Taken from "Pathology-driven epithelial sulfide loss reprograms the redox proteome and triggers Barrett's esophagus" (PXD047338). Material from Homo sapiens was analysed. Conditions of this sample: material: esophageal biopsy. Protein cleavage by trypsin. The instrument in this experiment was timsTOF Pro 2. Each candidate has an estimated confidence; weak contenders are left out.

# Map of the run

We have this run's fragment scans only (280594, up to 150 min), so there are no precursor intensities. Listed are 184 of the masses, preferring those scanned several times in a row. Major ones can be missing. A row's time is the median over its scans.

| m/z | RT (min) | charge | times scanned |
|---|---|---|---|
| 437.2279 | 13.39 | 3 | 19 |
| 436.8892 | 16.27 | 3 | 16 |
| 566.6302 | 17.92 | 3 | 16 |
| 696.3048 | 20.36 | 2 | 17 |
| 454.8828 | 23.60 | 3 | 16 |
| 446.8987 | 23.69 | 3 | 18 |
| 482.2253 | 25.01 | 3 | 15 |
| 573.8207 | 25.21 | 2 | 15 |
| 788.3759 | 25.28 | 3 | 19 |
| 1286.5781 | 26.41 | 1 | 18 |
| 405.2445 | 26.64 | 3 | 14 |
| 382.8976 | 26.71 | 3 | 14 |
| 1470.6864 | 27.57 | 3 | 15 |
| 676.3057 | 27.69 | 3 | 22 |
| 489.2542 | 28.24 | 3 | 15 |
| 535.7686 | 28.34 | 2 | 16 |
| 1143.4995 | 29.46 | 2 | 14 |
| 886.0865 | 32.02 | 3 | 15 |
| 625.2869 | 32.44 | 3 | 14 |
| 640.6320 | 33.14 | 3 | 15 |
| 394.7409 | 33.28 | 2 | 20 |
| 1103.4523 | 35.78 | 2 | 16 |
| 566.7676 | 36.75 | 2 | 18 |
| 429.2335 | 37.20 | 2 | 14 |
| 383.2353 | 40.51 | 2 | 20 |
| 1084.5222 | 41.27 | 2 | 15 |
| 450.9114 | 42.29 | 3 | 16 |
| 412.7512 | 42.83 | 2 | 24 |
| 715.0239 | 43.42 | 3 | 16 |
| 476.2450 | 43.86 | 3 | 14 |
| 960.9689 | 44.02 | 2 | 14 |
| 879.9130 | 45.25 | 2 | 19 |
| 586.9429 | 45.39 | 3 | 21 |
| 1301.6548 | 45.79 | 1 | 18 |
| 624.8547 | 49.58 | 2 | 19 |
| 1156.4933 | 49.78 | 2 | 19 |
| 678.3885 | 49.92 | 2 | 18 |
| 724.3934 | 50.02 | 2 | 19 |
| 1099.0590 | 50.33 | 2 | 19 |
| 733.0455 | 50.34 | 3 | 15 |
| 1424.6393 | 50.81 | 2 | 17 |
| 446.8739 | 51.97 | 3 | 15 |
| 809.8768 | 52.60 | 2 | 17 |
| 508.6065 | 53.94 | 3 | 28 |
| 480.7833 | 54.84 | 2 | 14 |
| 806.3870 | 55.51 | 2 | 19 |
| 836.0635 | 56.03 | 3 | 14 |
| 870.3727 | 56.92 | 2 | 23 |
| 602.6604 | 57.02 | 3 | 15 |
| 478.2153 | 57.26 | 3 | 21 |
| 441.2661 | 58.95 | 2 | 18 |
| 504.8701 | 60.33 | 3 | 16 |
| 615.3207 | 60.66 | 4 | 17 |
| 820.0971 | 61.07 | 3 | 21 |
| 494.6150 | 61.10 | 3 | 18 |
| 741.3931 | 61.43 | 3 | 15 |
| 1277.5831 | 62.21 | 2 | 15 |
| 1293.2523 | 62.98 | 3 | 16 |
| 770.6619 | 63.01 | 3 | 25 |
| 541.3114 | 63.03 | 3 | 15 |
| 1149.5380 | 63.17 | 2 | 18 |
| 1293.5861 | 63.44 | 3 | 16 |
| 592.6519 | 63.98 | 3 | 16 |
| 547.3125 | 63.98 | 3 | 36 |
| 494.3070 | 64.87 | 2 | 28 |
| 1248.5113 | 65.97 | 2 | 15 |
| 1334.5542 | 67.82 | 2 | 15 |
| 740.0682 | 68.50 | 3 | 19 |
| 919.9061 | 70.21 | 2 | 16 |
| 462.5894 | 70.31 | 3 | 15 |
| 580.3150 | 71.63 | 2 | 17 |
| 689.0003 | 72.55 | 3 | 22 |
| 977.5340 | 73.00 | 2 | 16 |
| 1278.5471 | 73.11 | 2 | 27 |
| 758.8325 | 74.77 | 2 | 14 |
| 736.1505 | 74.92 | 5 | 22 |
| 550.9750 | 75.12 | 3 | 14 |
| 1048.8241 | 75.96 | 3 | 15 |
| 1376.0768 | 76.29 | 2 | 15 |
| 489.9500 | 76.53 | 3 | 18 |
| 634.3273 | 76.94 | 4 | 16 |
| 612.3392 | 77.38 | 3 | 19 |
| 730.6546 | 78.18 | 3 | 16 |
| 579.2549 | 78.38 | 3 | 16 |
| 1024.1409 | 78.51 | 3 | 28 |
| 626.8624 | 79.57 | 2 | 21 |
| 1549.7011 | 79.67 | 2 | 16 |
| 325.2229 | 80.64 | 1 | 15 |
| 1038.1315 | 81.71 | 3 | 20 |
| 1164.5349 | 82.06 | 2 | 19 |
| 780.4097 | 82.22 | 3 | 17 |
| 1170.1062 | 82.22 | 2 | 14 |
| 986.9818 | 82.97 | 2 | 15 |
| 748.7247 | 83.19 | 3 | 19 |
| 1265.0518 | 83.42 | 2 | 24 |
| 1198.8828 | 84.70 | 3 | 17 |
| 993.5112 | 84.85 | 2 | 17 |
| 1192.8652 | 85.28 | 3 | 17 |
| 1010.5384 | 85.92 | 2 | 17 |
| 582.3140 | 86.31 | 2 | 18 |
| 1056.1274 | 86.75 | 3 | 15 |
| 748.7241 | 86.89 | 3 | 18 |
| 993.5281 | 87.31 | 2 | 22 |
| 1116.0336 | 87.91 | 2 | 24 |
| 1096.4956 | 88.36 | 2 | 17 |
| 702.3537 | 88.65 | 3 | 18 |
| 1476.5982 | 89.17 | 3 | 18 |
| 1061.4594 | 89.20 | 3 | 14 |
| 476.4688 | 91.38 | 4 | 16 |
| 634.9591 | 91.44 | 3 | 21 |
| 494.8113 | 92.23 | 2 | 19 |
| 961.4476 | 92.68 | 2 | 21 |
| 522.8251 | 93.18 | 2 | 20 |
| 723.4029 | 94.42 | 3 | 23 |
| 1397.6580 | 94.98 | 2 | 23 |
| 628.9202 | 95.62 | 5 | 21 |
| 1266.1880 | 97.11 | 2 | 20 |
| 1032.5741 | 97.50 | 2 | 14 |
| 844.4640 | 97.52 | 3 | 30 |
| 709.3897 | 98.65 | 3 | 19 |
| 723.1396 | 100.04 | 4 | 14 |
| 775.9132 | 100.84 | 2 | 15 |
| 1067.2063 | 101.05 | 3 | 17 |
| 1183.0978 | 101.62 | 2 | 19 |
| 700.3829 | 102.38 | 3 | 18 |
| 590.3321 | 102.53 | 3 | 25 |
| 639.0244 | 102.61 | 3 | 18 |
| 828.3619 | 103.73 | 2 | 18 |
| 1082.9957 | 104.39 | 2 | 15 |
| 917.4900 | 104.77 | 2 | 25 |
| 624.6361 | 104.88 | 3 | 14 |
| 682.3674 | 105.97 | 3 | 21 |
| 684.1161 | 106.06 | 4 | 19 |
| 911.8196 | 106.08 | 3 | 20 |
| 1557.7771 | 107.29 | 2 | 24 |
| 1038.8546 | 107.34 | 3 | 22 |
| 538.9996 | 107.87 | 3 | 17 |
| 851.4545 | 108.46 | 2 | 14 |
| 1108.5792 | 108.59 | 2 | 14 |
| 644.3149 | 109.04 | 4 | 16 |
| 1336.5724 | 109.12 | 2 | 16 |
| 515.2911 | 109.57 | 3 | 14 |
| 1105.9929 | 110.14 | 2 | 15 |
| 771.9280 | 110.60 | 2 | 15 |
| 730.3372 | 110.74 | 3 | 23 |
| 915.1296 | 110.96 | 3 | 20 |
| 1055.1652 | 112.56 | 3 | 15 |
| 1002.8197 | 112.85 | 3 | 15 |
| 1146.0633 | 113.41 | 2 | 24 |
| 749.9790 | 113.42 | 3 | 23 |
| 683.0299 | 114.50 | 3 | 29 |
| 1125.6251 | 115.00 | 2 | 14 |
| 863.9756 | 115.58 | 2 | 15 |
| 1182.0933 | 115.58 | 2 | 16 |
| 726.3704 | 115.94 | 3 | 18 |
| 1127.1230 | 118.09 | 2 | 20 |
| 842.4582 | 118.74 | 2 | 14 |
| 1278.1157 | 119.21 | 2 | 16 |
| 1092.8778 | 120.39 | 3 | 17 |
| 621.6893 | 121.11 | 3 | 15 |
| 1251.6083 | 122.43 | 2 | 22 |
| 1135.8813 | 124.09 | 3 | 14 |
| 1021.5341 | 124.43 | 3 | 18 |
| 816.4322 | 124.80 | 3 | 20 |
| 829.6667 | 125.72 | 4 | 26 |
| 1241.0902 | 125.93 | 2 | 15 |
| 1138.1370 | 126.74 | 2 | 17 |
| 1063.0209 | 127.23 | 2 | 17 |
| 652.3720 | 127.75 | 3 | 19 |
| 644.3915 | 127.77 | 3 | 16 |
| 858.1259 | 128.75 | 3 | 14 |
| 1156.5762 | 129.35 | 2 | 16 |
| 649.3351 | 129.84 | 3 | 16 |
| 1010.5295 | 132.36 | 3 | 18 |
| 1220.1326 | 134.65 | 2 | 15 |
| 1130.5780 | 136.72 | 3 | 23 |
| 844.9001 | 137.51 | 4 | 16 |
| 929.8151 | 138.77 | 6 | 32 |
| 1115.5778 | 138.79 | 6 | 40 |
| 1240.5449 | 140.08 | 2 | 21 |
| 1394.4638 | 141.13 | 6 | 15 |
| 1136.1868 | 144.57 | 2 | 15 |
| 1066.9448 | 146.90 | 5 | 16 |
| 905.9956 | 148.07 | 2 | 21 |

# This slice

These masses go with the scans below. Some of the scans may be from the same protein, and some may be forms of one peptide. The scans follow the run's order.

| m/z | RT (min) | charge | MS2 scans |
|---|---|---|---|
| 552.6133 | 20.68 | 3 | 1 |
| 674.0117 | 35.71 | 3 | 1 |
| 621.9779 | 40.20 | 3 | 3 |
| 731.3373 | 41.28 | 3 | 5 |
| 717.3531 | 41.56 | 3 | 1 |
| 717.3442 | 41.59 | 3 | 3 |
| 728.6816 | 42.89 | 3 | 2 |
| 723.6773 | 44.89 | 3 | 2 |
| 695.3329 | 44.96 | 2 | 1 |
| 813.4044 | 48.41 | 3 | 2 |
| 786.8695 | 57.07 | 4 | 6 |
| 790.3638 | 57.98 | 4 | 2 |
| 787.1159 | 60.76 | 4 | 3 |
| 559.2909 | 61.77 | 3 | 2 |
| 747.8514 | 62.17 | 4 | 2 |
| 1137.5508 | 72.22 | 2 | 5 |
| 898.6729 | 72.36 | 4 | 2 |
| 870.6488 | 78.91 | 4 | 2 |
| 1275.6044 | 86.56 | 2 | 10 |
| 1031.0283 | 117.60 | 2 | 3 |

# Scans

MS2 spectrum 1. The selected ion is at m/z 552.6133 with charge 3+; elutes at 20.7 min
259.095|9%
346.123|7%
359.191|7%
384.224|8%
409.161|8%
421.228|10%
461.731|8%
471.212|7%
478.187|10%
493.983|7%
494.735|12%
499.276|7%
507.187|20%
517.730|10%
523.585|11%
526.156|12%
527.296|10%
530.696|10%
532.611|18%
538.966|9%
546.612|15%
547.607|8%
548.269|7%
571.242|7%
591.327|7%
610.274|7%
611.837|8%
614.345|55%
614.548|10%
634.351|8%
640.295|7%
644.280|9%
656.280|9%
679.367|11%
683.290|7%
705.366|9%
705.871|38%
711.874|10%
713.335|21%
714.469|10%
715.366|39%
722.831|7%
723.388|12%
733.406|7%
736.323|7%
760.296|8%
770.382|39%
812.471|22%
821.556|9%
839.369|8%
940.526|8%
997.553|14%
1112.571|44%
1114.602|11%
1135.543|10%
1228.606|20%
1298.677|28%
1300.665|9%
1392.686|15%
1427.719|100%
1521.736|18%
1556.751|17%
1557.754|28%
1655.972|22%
Best match: VEESVDGQVVSSHKR - 99%
Source protein: Keratin, type I cytoskeletal 15 (KRT15, P19012) (or a close relative), a common contaminant
Fragment ions: 346.123 (internal EES), 384.224 (internal GQVV), 499.276 (y9++), 527.296 (y4), 546.612 (precursor-H2O+++), 548.269 (y10-NH3++), 614.345 (y5), 705.366 (y13-H2O++), 770.382 (y14-NH3++), 812.471 (y7), 940.526 (y8), 997.553 (y9), 1112.571 (y10), 1298.677 (y12), 1427.719 (y13), 1556.751 (y14), 1557.754 (y14 13C)

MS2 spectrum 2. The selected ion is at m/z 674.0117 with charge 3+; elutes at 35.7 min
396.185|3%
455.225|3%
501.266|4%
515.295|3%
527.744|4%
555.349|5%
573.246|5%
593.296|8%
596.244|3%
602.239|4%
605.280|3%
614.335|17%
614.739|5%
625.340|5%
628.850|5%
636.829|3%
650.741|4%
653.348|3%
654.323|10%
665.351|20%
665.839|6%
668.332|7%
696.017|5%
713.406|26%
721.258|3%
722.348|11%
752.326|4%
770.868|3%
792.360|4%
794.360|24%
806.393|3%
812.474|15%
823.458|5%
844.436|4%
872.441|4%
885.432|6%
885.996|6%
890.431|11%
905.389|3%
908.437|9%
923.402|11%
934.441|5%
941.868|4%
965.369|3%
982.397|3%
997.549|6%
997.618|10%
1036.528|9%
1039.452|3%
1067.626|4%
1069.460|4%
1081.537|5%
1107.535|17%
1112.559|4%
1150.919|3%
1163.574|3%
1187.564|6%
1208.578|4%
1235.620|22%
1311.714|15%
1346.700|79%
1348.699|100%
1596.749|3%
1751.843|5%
Compared with scan 1, this peptide measures about 364.20 Da heavier. Recurring here: that scan's y5, y7, y9 and y10.
Best match: HINVEESVDGQVVSSHKR - 90%
Source protein: Keratin, type I cytoskeletal 15 (KRT15, P19012) (or a close relative), a common contaminant
Fragment ions: 396.185 (b7-H2O++), 593.296 (b5), 614.335 (y5), 654.323 (b12++), 668.332 (precursor-NH3+++), 713.406 (y6), 722.348 (b6), 792.360 (b7-NH3), 812.474 (y7), 885.432 (y16++), 890.431 (b8-H2O), 908.437 (b8), 997.549 (y9), 1112.559 (y10), 1208.578 (b11), 1751.843 (y16-H2O)

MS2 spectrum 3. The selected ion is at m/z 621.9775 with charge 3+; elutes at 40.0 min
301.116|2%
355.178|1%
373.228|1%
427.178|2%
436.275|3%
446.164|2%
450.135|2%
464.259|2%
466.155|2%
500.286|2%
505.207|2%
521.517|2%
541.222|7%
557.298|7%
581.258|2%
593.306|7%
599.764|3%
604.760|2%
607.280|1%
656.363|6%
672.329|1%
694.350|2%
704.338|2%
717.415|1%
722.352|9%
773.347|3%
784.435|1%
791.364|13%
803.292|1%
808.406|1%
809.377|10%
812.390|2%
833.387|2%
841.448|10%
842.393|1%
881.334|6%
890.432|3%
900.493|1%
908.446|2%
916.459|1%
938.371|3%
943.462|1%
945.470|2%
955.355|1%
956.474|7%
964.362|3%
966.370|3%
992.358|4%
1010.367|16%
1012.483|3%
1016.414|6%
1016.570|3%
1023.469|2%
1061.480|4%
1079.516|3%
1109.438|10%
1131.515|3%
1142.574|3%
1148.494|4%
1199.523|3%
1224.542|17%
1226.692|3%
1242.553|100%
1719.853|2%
Compared with scan 2, the neutral mass is about 156.10 Da lighter. Shared peaks include that scan's b5, b6 and b8. Moved by the same mass: that scan's y6 to 557.298 (y5 here), y7 to 656.363 (y6 here), y9 to 841.448 (y8 here), y10 to 956.474 (y9 here).
Best match: HINVEESVDGQVVSSHK - 99%
Source protein: Keratin, type I cytoskeletal 15 (KRT15, P19012) (or a close relative), a common contaminant
Fragment ions: 464.259 (b4), 557.298 (y5), 593.306 (b5), 656.363 (y6), 694.350 (a6), 704.338 (b6-H2O), 722.352 (b6), 784.435 (y7), 791.364 (b7-H2O), 809.377 (b7), 841.448 (y8), 890.432 (b8-H2O), 908.446 (b8), 956.474 (y9), 1023.469 (b9), 1142.574 (y11)

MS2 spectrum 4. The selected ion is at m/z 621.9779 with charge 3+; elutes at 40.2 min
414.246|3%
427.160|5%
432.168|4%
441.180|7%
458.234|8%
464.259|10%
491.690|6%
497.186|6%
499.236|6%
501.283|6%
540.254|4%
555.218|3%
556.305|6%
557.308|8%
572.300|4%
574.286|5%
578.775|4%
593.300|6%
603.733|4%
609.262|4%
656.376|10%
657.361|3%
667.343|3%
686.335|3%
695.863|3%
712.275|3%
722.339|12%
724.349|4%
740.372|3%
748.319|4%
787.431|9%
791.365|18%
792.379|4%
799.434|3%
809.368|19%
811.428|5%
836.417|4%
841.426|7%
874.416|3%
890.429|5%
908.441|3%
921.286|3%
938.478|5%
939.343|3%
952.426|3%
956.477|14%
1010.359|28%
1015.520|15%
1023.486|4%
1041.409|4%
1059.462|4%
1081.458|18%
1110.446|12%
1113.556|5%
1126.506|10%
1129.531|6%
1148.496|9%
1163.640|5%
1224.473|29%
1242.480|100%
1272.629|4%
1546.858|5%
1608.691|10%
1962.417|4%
The same precursor as scan 3 and at about the same time. The peaks in common include that scan's b5, b6, b7, b8, b9, y5, y6 and y9.
Best match: HINVEESVDGQVVSSHK - 99%
Source protein: Keratin, type I cytoskeletal 15 (KRT15, P19012) (or a close relative), a common contaminant
Fragment ions: 458.234 (y4), 464.259 (b4), 557.308 (y5), 593.300 (b5), 656.376 (y6), 722.339 (b6), 791.365 (b7-H2O), 809.368 (b7), 890.429 (b8-H2O), 908.441 (b8), 938.478 (y9-H2O), 956.477 (y9), 1023.486 (b9)

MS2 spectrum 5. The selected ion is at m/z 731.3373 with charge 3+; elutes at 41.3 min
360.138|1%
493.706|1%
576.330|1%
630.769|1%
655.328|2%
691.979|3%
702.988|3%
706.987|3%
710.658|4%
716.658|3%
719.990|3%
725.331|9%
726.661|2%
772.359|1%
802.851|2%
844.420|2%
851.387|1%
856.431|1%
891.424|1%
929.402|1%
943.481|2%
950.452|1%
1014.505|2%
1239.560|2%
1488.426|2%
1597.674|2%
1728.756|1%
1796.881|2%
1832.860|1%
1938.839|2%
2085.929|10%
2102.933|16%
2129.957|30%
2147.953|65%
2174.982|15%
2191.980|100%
Best match: TEELNKEVASNTEM[Oxidation]IQTSK, carrying an aluminium ion in place of three protons (+23.958 Da) at an undetermined site - 40% or another sequence or form - 60%
Source protein: Keratin, type I cytoskeletal 15 (KRT15, P19012) (or a close relative), a common contaminant, if the peptide is right
Fragment ions: 360.138 (b3), 576.330 (y5), 725.331 (precursor-H2O+++), 851.387 (y15-H2O++), 929.402 (b16++), 943.481 (b8), 1014.505 (b9), 1832.860 (y16), 2191.980 (precursor)

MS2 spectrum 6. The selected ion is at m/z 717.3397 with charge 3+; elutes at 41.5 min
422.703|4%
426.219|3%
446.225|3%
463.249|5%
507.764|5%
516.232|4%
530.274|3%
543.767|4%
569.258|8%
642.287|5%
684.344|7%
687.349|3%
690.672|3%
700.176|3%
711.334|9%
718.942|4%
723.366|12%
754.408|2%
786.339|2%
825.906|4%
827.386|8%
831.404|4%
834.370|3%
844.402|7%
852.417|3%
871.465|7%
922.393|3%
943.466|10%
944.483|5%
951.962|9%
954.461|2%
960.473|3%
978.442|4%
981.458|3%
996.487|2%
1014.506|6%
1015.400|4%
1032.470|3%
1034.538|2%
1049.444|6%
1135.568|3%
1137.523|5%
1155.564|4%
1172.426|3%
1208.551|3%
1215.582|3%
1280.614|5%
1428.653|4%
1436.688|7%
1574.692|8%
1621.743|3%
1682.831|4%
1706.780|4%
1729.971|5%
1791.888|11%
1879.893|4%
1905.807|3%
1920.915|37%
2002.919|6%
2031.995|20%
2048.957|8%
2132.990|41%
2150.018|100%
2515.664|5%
Best match: TEELNKEVASNT[Dehydrated]EM[Oxidation]IQTSK - 85% or another sequence or form - 15%
Source protein: Keratin, type I cytoskeletal 15 (KRT15, P19012) (or a close relative), a common contaminant
Fragment ions: 422.703 (b7++), 446.225 (y4-NH3), 463.249 (y4), 507.764 (b9++), 569.258 (b5-H2O), 711.334 (precursor-H2O+++), 723.366 (y6), 827.386 (b7-NH3), 844.402 (b7), 852.417 (y7), 943.466 (b8), 951.962 (y17-NH3++), 960.473 (y17++), 996.487 (b9-H2O), 1014.506 (b9), 1032.470 (y9-NH3), 1215.582 (b11), 1280.614 (b12-H2O), 1574.692 (b14), 2048.957 (y18), 2150.018 (precursor)

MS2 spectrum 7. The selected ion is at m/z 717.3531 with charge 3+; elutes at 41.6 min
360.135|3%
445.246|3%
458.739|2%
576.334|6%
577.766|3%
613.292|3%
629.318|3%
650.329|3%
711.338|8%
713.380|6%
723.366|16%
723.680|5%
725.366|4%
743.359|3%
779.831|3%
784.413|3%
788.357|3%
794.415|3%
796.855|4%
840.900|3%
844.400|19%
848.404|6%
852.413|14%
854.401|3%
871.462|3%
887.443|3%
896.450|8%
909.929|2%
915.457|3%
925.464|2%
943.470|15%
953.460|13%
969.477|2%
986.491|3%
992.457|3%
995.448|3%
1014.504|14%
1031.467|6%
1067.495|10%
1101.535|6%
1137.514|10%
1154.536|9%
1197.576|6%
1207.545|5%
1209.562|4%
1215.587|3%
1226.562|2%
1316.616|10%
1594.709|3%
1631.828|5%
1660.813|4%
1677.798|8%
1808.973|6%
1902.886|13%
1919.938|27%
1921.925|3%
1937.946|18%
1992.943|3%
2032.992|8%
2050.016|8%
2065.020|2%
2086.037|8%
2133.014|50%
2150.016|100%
Best match: unidentified

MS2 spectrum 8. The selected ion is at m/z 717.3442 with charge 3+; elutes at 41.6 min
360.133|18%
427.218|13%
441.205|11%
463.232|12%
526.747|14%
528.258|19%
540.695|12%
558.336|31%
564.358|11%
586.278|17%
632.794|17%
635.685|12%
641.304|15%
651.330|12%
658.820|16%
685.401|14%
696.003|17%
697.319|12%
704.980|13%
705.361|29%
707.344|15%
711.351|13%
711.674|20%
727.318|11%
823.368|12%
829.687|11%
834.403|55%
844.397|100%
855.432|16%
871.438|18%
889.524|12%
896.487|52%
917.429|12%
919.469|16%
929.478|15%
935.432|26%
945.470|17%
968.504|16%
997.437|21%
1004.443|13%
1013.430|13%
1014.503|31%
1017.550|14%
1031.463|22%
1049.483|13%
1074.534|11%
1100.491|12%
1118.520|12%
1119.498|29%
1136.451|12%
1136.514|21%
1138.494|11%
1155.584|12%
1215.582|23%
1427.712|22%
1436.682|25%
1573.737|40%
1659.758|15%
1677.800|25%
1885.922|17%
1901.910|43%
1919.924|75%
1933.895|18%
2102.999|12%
Best match: TEELNKEVASNTEM[Oxidation]IQT[Dehydrated]SK - 20% or TEELNKEVASNTEM[Oxidation]IQTS[Dehydrated]K - 15% or another sequence or form - 65%
Source protein: Keratin, type I cytoskeletal 15 (KRT15, P19012) (or a close relative), a common contaminant, if the peptide is right
Fragment ions under the best match: 360.133 (b3), 463.232 (b8-H2O++), 658.820 (b12++), 705.361 (y6), 711.351 (precursor-H2O+++), 711.674 (precursor-NH3+++), 834.403 (y7), 844.397 (b7), 917.429 (b16++), 935.432 (y8), 1014.503 (b9), 1031.463 (y9-H2O), 1049.483 (y9), 1118.520 (y10-H2O), 1119.498 (y10-NH3), 1136.514 (y10), 1215.582 (b11), 1659.758 (y15-H2O), 1677.800 (y15), 1901.910 (y17-H2O), 1919.924 (y17)

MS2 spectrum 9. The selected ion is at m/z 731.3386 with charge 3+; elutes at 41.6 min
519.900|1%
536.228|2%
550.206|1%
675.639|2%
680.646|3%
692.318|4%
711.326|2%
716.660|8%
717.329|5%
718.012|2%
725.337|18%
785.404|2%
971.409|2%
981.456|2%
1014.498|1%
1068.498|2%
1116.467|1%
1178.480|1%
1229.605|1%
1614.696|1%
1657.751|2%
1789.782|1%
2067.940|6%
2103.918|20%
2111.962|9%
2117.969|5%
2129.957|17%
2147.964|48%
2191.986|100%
Best match: TEELNKEVASNTEM[Oxidation]IQTSK and an aluminium ion in place of three protons (+23.958 Da), position not fixed by the fragments - 35% or another sequence or form - 65%
Source protein: Keratin, type I cytoskeletal 15 (KRT15, P19012) (or a close relative), a common contaminant, if the peptide is right
Fragment ions: 725.337 (precursor-H2O+++), 971.409 (b17-NH3++), 981.456 (y17++), 1014.498 (b9), 1178.480 (y10), 2191.986 (precursor)

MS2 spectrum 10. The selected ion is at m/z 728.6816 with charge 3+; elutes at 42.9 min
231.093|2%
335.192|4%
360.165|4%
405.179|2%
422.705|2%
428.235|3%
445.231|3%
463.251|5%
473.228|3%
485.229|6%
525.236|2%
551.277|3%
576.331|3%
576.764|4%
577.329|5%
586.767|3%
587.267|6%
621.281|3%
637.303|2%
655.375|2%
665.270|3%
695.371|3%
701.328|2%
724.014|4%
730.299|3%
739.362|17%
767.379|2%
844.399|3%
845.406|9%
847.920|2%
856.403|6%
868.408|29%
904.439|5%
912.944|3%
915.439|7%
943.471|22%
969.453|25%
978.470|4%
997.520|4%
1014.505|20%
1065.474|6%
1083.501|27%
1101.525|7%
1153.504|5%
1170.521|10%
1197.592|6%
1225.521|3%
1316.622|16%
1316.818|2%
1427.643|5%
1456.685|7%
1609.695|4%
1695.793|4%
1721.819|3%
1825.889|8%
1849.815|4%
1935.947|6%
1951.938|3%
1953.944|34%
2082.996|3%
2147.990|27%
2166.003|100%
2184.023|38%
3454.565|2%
Against scan 6, this peptide measures about 34.03 Da heavier. Recurring here: scan 6's b7, b7++, b8, b9 and y4. Moved by the same mass: that scan's y18 to 2082.996.
Best match: TEELNKEVASNTEM[Dioxidation]IQTSK - 90%
Source protein: Keratin, type I cytoskeletal 15 (KRT15, P19012) (or a close relative), a common contaminant
Fragment ions: 231.093 (b2), 335.192 (y3), 405.179 (internal M[Dioxidation]IQ), 422.705 (b7++), 445.231 (a4), 463.251 (y4), 473.228 (b4), 485.229 (y8++), 551.277 (b10++), 576.331 (y5), 576.764 (y10-H2O++), 587.267 (b5), 621.281 (y11++), 739.362 (y6), 844.399 (b7), 856.403 (y15++), 868.408 (y7), 904.439 (y16-NH3++), 912.944 (y16++), 943.471 (b8), 969.453 (y8), 1014.505 (b9), 1065.474 (y9-H2O), 1083.501 (y9), 1101.525 (b10), 1153.504 (y10-NH3), 1170.521 (y10), 1197.592 (b11-H2O), 1316.622 (b12), 1427.643 (b13-H2O), 1721.819 (b15), 1849.815 (b16), 1935.947 (y17-H2O), 1953.944 (y17), 2082.996 (y18), 2184.023 (precursor)

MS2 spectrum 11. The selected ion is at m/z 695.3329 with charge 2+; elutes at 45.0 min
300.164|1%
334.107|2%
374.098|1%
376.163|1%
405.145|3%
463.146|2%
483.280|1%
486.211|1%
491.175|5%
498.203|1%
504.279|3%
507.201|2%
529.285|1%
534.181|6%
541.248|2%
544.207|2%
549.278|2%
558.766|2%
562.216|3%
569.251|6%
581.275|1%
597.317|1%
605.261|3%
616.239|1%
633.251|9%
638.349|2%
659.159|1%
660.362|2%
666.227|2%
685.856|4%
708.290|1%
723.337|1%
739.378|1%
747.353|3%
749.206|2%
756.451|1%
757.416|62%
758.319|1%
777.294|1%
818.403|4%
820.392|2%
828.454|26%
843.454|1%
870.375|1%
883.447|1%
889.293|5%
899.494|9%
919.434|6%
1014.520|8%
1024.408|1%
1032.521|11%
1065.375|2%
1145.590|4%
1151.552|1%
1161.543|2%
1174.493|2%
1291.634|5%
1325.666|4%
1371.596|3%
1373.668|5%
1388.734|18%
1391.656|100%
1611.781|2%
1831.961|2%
Best match: VEM[Oxidation]DAAPGVDLTR - 99%
Source protein: Keratin, type I cytoskeletal 15 (KRT15, P19012) (or a close relative), a common contaminant
Fragment ions: 334.107 (internal M[Oxidation]DA), 405.145 (internal M[Oxidation]DAA), 463.146 (internal EM[Oxidation]DA), 491.175 (b4), 504.279 (y4), 544.207 (b5-H2O), 549.278 (y11-CH4SO++), 562.216 (b5), 569.251 (b6-CH4SO), 581.275 (y11++), 605.261 (a6), 633.251 (b6), 660.362 (y6), 757.416 (y7), 828.454 (y8), 899.494 (y9), 1014.520 (y10), 1151.552 (b12-CH4SO), 1161.543 (y11)

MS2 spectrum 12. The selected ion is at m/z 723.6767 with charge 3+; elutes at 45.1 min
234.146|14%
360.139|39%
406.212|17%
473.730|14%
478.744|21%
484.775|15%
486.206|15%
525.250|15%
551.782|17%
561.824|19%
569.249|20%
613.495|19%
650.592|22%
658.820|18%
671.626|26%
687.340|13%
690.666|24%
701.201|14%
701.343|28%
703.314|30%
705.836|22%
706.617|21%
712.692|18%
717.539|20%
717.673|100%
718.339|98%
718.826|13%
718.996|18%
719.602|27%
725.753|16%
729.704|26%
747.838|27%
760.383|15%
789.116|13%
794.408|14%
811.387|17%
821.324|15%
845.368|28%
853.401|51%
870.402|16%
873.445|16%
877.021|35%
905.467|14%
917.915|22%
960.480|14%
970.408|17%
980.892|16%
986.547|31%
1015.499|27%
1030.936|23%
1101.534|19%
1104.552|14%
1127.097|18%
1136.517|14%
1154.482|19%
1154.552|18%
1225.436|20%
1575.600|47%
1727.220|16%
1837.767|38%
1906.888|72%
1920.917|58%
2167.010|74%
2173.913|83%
Best match: no reliable match

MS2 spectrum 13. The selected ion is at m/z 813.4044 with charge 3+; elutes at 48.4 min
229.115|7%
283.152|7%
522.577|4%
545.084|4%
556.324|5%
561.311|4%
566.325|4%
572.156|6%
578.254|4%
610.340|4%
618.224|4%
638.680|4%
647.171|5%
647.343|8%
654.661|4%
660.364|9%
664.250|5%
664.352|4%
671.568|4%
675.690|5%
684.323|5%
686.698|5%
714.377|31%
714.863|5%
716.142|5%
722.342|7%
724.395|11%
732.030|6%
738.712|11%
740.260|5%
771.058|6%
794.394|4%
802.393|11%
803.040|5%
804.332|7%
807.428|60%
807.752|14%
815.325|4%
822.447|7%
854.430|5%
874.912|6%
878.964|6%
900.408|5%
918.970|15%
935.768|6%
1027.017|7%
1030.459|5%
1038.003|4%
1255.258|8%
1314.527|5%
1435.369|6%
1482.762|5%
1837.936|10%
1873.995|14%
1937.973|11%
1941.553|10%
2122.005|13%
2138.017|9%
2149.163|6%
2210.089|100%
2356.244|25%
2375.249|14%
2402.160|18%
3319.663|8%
Best match: EVASNTEM[Oxidation]IQTSKTEITDLRR - 90%
Source protein: Keratin, type I cytoskeletal 15 (KRT15, P19012) (or a close relative), a common contaminant
Fragment ions: 229.115 (b2), 566.325 (y9++), 660.364 (y11++), 724.395 (y12++), 918.970 (y15++), 1937.973 (y16), 2122.005 (y18-NH3), 2210.089 (y19)

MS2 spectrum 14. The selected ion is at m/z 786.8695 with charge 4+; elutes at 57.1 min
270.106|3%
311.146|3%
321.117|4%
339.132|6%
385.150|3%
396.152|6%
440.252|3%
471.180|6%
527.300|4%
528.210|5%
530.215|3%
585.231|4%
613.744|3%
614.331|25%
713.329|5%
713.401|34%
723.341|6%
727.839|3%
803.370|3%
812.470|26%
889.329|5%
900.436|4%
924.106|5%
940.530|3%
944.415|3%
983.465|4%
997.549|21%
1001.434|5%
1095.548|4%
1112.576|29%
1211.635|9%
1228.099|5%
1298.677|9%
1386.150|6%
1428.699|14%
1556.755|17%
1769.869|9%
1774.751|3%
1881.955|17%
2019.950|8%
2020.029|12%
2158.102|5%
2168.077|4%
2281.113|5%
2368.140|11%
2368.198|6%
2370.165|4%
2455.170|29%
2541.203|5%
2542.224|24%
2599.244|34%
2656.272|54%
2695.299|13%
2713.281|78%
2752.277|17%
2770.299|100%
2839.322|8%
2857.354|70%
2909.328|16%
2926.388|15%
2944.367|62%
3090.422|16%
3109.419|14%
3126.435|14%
Against scan 2, this peptide measures about 1124.44 Da heavier. Recurring here: that scan's y5, y6, y7, y9 and y10.
Best match: EASSGGGGSSSNFHINVEESVDGQVVSSHKR - 99%
Source protein: Keratin, type I cytoskeletal 15 (KRT15, P19012) (or a close relative), a common contaminant
Fragment ions: 270.106 (b3-H2O), 471.180 (b6-H2O), 527.300 (y4), 528.210 (b7-H2O), 585.231 (b8-H2O), 614.331 (y5), 713.401 (y6), 812.470 (y7), 924.106 (y27+++), 940.530 (y8), 997.549 (y9), 1095.548 (y10-NH3), 1112.576 (y10), 1211.635 (y11), 1228.099 (y22++), 1298.677 (y12), 1556.755 (y14), 1769.869 (y16), 2020.029 (y18), 2281.113 (y20), 2368.140 (y21), 2455.170 (y22), 2542.224 (y23), 2599.244 (y24), 2656.272 (y25), 2695.299 (y26-H2O), 2713.281 (y26), 2752.277 (y27-H2O), 2770.299 (y27), 2839.322 (y28-H2O), 2857.354 (y28), 2926.388 (y29-H2O), 2944.367 (y29)

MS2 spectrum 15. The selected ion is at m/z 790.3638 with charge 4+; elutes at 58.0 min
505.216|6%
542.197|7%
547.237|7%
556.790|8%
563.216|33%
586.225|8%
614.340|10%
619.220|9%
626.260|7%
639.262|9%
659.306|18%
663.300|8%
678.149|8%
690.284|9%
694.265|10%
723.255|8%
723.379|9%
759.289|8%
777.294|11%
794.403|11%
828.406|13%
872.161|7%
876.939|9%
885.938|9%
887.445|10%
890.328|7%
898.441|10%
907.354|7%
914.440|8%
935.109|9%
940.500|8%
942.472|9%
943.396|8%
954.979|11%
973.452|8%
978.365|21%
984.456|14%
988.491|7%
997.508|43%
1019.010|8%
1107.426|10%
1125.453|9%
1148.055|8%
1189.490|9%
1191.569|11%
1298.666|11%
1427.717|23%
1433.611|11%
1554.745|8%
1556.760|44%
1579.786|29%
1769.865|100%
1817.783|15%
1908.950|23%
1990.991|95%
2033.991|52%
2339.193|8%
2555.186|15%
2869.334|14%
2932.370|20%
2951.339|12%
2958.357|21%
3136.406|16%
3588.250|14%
Best match: none found

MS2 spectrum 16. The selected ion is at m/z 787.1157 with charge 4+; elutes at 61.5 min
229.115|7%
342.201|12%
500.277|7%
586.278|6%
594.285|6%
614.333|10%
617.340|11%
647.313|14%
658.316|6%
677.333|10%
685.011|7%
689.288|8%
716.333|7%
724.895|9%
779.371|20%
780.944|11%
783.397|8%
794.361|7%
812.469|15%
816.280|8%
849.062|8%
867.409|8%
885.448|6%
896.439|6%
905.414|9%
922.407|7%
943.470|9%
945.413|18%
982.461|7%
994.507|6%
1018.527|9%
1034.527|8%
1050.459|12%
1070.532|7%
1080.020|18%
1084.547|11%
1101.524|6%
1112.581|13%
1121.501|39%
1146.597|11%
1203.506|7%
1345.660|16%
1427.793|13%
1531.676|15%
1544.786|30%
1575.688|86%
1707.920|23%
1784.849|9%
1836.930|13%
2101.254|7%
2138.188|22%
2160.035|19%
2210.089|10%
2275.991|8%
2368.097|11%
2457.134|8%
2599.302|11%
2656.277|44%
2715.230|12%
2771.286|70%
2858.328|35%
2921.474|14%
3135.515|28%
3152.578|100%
Best match: EASSGGGGSSSNFHINVEESVDGQVVSSHKR with an M+1 precursor - 25% or EASSGGGGSSSN[Deamidated]FHINVEESVDGQVVSSHKR - 10% or EASSGGGGSSSNFHIN[Deamidated]VEESVDGQVVSSHKR - 5% or another sequence or form - 60%
Source protein: Keratin, type I cytoskeletal 15 (KRT15, P19012) (or a close relative), a common contaminant, if the peptide is right
Fragment ions under the best match: 614.333 (y5), 812.469 (y7), 885.448 (y16++), 1112.581 (y10), 2656.277 (y25)

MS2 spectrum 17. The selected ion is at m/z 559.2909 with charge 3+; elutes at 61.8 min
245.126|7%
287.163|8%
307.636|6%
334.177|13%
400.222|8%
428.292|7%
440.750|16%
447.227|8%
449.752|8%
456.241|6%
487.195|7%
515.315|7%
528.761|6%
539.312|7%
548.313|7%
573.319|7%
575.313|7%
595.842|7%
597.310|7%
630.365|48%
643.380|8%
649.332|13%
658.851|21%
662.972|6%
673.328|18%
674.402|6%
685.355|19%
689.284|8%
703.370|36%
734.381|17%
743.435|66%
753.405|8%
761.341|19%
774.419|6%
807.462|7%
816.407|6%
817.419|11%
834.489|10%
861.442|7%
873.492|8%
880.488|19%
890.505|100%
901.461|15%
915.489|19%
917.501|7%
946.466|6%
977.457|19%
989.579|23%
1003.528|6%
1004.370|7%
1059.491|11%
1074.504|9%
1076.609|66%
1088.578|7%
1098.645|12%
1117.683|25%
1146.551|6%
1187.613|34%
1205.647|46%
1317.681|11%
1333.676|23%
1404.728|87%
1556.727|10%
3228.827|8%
Best match: NGVAQ[Deamidated]EPVHLDSPAIK - 85% or N[Deamidated]GVAQEPVHLDSPAIK - 10%
Source protein: Alpha-1B-glycoprotein (A1BG, P04217)
Fragment ions under the best match: 428.292 (y4), 440.750 (y8++), 515.315 (y5), 649.332 (internal PVHLDS), 658.851 (y12-H2O++), 673.328 (b13++), 703.370 (y13++), 743.435 (y7), 880.488 (y8), 1076.609 (y10), 1205.647 (y11), 1317.681 (y12-NH3)

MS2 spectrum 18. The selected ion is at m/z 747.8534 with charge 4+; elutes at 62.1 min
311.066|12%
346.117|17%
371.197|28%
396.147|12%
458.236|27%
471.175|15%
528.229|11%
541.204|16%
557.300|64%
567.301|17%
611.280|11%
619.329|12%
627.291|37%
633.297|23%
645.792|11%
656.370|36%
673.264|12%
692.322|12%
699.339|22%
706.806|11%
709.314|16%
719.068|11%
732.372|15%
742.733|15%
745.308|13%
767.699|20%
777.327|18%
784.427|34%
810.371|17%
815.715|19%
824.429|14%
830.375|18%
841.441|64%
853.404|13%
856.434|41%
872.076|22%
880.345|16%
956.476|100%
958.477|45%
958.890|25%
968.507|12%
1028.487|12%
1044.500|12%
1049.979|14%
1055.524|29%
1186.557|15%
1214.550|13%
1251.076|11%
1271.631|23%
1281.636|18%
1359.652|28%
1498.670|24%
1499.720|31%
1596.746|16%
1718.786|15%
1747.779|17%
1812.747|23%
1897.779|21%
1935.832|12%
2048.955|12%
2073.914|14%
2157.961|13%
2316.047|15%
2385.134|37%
Compared with scan 4, the neutral mass is about 1124.47 Da heavier. Recurring here: that scan's y4, y5, y6 and y9.
Best match: EASSGGGGSSSNFHINVEESVDGQVVSSHK - 90%
Source protein: Keratin, type I cytoskeletal 15 (KRT15, P19012) (or a close relative), a common contaminant
Fragment ions: 371.197 (y3), 458.236 (y4), 471.175 (b6-H2O), 557.300 (y5), 656.370 (y6), 692.322 (y13-NH3++), 745.308 (b16++), 784.427 (y7), 824.429 (y8-NH3), 841.441 (y8), 872.076 (y26+++), 956.476 (y9), 958.890 (b20-NH3++), 1055.524 (y10), 1271.631 (y12), 1499.720 (y14), 1596.746 (y15-NH3)

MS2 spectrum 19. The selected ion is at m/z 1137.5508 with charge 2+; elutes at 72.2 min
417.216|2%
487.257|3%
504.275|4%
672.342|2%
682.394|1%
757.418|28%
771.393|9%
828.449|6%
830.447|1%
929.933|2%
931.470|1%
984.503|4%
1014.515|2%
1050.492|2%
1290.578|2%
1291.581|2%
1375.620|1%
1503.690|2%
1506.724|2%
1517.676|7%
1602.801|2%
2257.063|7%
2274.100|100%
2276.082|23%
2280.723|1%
Against scan 11, the neutral mass is about 884.44 Da heavier. Shared peaks include that scan's y4, y7, y8 and y10. Shifted by that mass: scan 11's b4 to 1375.620 (b13 here), b6 to 1517.676 (b15 here).
Best match: SSQLAGQVNVEM[Oxidation]DAAPGVDLTR - 90%
Source protein: Keratin, type I cytoskeletal 15 (KRT15, P19012) (or a close relative), a common contaminant
Fragment ions: 487.257 (b5), 504.275 (y4), 672.342 (b7), 757.418 (y7), 771.393 (b8), 828.449 (y8), 929.933 (y18++), 984.503 (b10), 1014.515 (y10), 1290.578 (y12), 1291.581 (y12 13C), 1375.620 (b13), 1503.690 (y14), 1517.676 (b15), 1602.801 (y15), 2274.100 (precursor)

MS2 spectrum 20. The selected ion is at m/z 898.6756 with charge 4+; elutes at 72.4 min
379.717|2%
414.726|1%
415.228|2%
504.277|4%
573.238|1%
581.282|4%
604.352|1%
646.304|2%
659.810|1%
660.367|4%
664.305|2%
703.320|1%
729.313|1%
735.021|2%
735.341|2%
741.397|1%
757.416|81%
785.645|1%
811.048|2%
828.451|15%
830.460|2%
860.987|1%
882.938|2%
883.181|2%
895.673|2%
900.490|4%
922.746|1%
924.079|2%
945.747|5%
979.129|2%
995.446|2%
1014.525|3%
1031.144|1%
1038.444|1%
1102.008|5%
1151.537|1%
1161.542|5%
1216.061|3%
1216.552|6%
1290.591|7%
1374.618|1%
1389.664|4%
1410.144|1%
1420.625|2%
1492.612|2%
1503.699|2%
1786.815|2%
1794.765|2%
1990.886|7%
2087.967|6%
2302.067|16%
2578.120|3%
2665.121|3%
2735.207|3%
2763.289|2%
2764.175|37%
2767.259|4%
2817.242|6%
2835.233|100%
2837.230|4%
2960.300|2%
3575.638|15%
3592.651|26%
Compared with scan 19, this peptide measures about 1317.59 Da heavier. Recurring here: that scan's y4, y7, y8, y10, y12 and y14. Shifted by that mass: that scan's b10 to 2302.067 (b20 here), b15 to 2835.233 (b25 here).
Best match: KNHEEEM[Oxidation]KEFSSQLAGQVNVEM[Oxidation]DAAPGVDLTR - 90%
Source protein: Keratin, type I cytoskeletal 15 (KRT15, P19012) (or a close relative), a common contaminant
Fragment ions: 414.726 (y8++), 504.277 (y4), 581.282 (y11++), 660.367 (y6), 703.320 (b11++), 735.021 (b19+++), 757.416 (y7), 811.048 (b21+++), 828.451 (y8), 945.747 (b25+++), 995.446 (b17++), 1014.525 (y10), 1102.008 (b19++), 1151.537 (b20++), 1161.542 (y11), 1216.061 (b21++), 1216.552 (b21++ 13C), 1290.591 (y12), 1389.664 (y13), 1492.612 (b12), 1503.699 (y14), 1786.815 (b15-H2O), 2302.067 (b20), 2578.120 (b22), 2764.175 (b24), 2817.242 (b25-H2O), 2835.233 (b25)

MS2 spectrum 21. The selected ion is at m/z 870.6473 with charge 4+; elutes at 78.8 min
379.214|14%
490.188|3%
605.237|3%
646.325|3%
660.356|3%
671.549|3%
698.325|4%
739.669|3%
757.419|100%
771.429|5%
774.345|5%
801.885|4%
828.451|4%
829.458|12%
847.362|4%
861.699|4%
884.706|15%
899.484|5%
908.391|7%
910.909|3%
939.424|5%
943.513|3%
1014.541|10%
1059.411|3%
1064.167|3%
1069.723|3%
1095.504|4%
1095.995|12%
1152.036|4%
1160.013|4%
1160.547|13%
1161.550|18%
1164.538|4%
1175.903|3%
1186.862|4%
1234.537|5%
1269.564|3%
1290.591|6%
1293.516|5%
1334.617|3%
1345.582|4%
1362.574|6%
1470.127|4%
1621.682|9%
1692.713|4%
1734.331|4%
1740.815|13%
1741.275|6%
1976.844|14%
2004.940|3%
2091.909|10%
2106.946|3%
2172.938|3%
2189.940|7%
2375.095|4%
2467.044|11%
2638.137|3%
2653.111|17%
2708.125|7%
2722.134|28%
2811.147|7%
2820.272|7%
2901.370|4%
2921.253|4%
Best match: NHEEEM[Dioxidation]KEFSSQLAGQVNVEM[Oxidation]DAAPGVDLTR - 35% or another sequence or form - 65%
Source protein: Keratin, type I cytoskeletal 15 (KRT15, P19012) (or a close relative), a common contaminant, if the peptide is right
Fragment ions: 379.214 (y7++), 660.356 (y6), 757.419 (y7), 801.885 (y15++), 828.451 (y8), 884.706 (b23+++), 899.484 (y9), 908.391 (b24+++), 1014.541 (y10), 1059.411 (b8), 1095.504 (b19++), 1160.013 (b20++), 1161.550 (y11), 1290.591 (y12), 1293.516 (b10), 1621.682 (b13), 1692.713 (b14), 1976.844 (b17), 2172.938 (b19-NH3), 2189.940 (b19)

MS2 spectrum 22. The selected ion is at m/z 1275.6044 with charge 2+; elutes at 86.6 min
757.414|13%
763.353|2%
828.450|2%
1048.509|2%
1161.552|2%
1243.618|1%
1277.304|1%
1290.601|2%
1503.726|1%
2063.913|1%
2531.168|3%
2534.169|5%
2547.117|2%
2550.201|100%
Compared with scan 19, this peptide measures about 276.11 Da heavier. Shared peaks include that scan's y7, y8 and y12. Shifted by that mass: scan 19's b5 to 763.353 (b7 here).
Best match: EFSSQLAGQVNVEM[Oxidation]DAAPGVDLTR - 90%
Source protein: Keratin, type I cytoskeletal 15 (KRT15, P19012) (or a close relative), a common contaminant
Fragment ions: 757.414 (y7), 763.353 (b7), 828.450 (y8), 1161.552 (b11), 1243.618 (b12-NH3), 1290.601 (y12), 1503.726 (y14), 2550.201 (precursor)

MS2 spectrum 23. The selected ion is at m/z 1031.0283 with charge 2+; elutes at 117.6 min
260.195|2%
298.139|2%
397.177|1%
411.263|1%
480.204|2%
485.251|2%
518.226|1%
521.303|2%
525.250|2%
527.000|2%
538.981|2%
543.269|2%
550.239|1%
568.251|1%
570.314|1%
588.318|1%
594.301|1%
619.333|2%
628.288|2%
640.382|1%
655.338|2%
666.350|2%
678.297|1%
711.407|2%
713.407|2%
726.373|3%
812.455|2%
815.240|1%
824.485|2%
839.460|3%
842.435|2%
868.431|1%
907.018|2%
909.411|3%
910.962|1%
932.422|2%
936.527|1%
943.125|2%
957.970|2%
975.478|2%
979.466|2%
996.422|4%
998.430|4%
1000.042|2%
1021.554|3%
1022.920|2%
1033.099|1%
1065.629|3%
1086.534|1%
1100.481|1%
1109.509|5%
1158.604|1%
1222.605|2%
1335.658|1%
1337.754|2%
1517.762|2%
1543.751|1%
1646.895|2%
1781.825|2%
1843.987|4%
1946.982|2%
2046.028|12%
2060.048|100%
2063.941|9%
Best match: LQN[Deamidated]GLQALLISDLSNM[Oxidation]EGK - 70% or LQ[Deamidated]NGLQALLISDLSNM[Oxidation]EGK - 10% or LQNGLQ[Deamidated]ALLISDLSNM[Oxidation]EGK - 5%
Source protein: Nardilysin (NRDC, O43847)
Fragment ions under the best match: 397.177 (b4-NH3), 480.204 (y4), 655.338 (b6), 726.373 (b7), 839.460 (b8), 909.411 (y8), 932.422 (y9-CH4SO), 996.422 (y9), 1065.629 (b10), 1109.509 (y10), 1222.605 (y11), 1335.658 (y12), 1517.762 (y14-NH3)

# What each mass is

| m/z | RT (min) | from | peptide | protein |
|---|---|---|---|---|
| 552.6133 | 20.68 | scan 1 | VEESVDGQVVSSHKR | KRT15 (or a close relative), a contaminant |
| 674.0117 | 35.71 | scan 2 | HINVEESVDGQVVSSHKR | KRT15 (or a close relative), a contaminant |
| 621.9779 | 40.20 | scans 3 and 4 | HINVEESVDGQVVSSHK | KRT15 (or a close relative), a contaminant |
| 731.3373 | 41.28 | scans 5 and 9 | TEELNKEVASNTEM[Oxidation]IQTSK plus an aluminium ion in place of three protons (+23.958 Da), site not determined (only a guess) | KRT15 (or a close relative), a contaminant, if the peptide is right |
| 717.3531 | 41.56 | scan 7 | unassigned | - |
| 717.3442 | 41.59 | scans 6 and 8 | TEELNKEVASNT[Dehydrated]EM[Oxidation]IQTSK | KRT15 (or a close relative), a contaminant |
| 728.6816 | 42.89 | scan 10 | TEELNKEVASNTEM[Dioxidation]IQTSK | KRT15 (or a close relative), a contaminant |
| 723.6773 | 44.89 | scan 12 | unassigned | - |
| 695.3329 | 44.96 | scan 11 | VEM[Oxidation]DAAPGVDLTR | KRT15 (or a close relative), a contaminant |
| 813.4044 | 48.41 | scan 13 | EVASNTEM[Oxidation]IQTSKTEITDLRR | KRT15 (or a close relative), a contaminant |
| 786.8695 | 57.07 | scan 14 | EASSGGGGSSSNFHINVEESVDGQVVSSHKR | KRT15 (or a close relative), a contaminant |
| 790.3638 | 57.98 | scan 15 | unassigned | - |
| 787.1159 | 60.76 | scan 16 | EASSGGGGSSSNFHINVEESVDGQVVSSHKR with an M+1 precursor (only a guess) | KRT15 (or a close relative), a contaminant, if the peptide is right |
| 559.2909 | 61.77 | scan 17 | NGVAQ[Deamidated]EPVHLDSPAIK (site uncertain) | A1BG |
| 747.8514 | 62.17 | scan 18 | EASSGGGGSSSNFHINVEESVDGQVVSSHK | KRT15 (or a close relative), a contaminant |
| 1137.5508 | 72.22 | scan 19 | SSQLAGQVNVEM[Oxidation]DAAPGVDLTR | KRT15 (or a close relative), a contaminant |
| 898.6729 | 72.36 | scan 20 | KNHEEEM[Oxidation]KEFSSQLAGQVNVEM[Oxidation]DAAPGVDLTR | KRT15 (or a close relative), a contaminant |
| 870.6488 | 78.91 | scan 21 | NHEEEM[Dioxidation]KEFSSQLAGQVNVEM[Oxidation]DAAPGVDLTR (only a guess) | KRT15 (or a close relative), a contaminant, if the peptide is right |
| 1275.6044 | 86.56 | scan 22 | EFSSQLAGQVNVEM[Oxidation]DAAPGVDLTR | KRT15 (or a close relative), a contaminant |
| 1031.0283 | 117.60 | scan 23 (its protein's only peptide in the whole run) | LQN[Deamidated]GLQALLISDLSNM[Oxidation]EGK (site uncertain) | NRDC (rests on one peptide) |

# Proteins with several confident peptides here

- Scans 1, 2, 3, 4, 6, 10, 11, 13, 14, 18, 19, 20 and 22: 11 peptides of Keratin, type I cytoskeletal 15 (KRT15, P19012), a common contaminant. These scans cover residues 242-273, 301-327 and 424-454 of its 456 residues. 1 of the peptides could also come from a close relative. Scans 5, 8, 9, 16 and 21 may belong here too.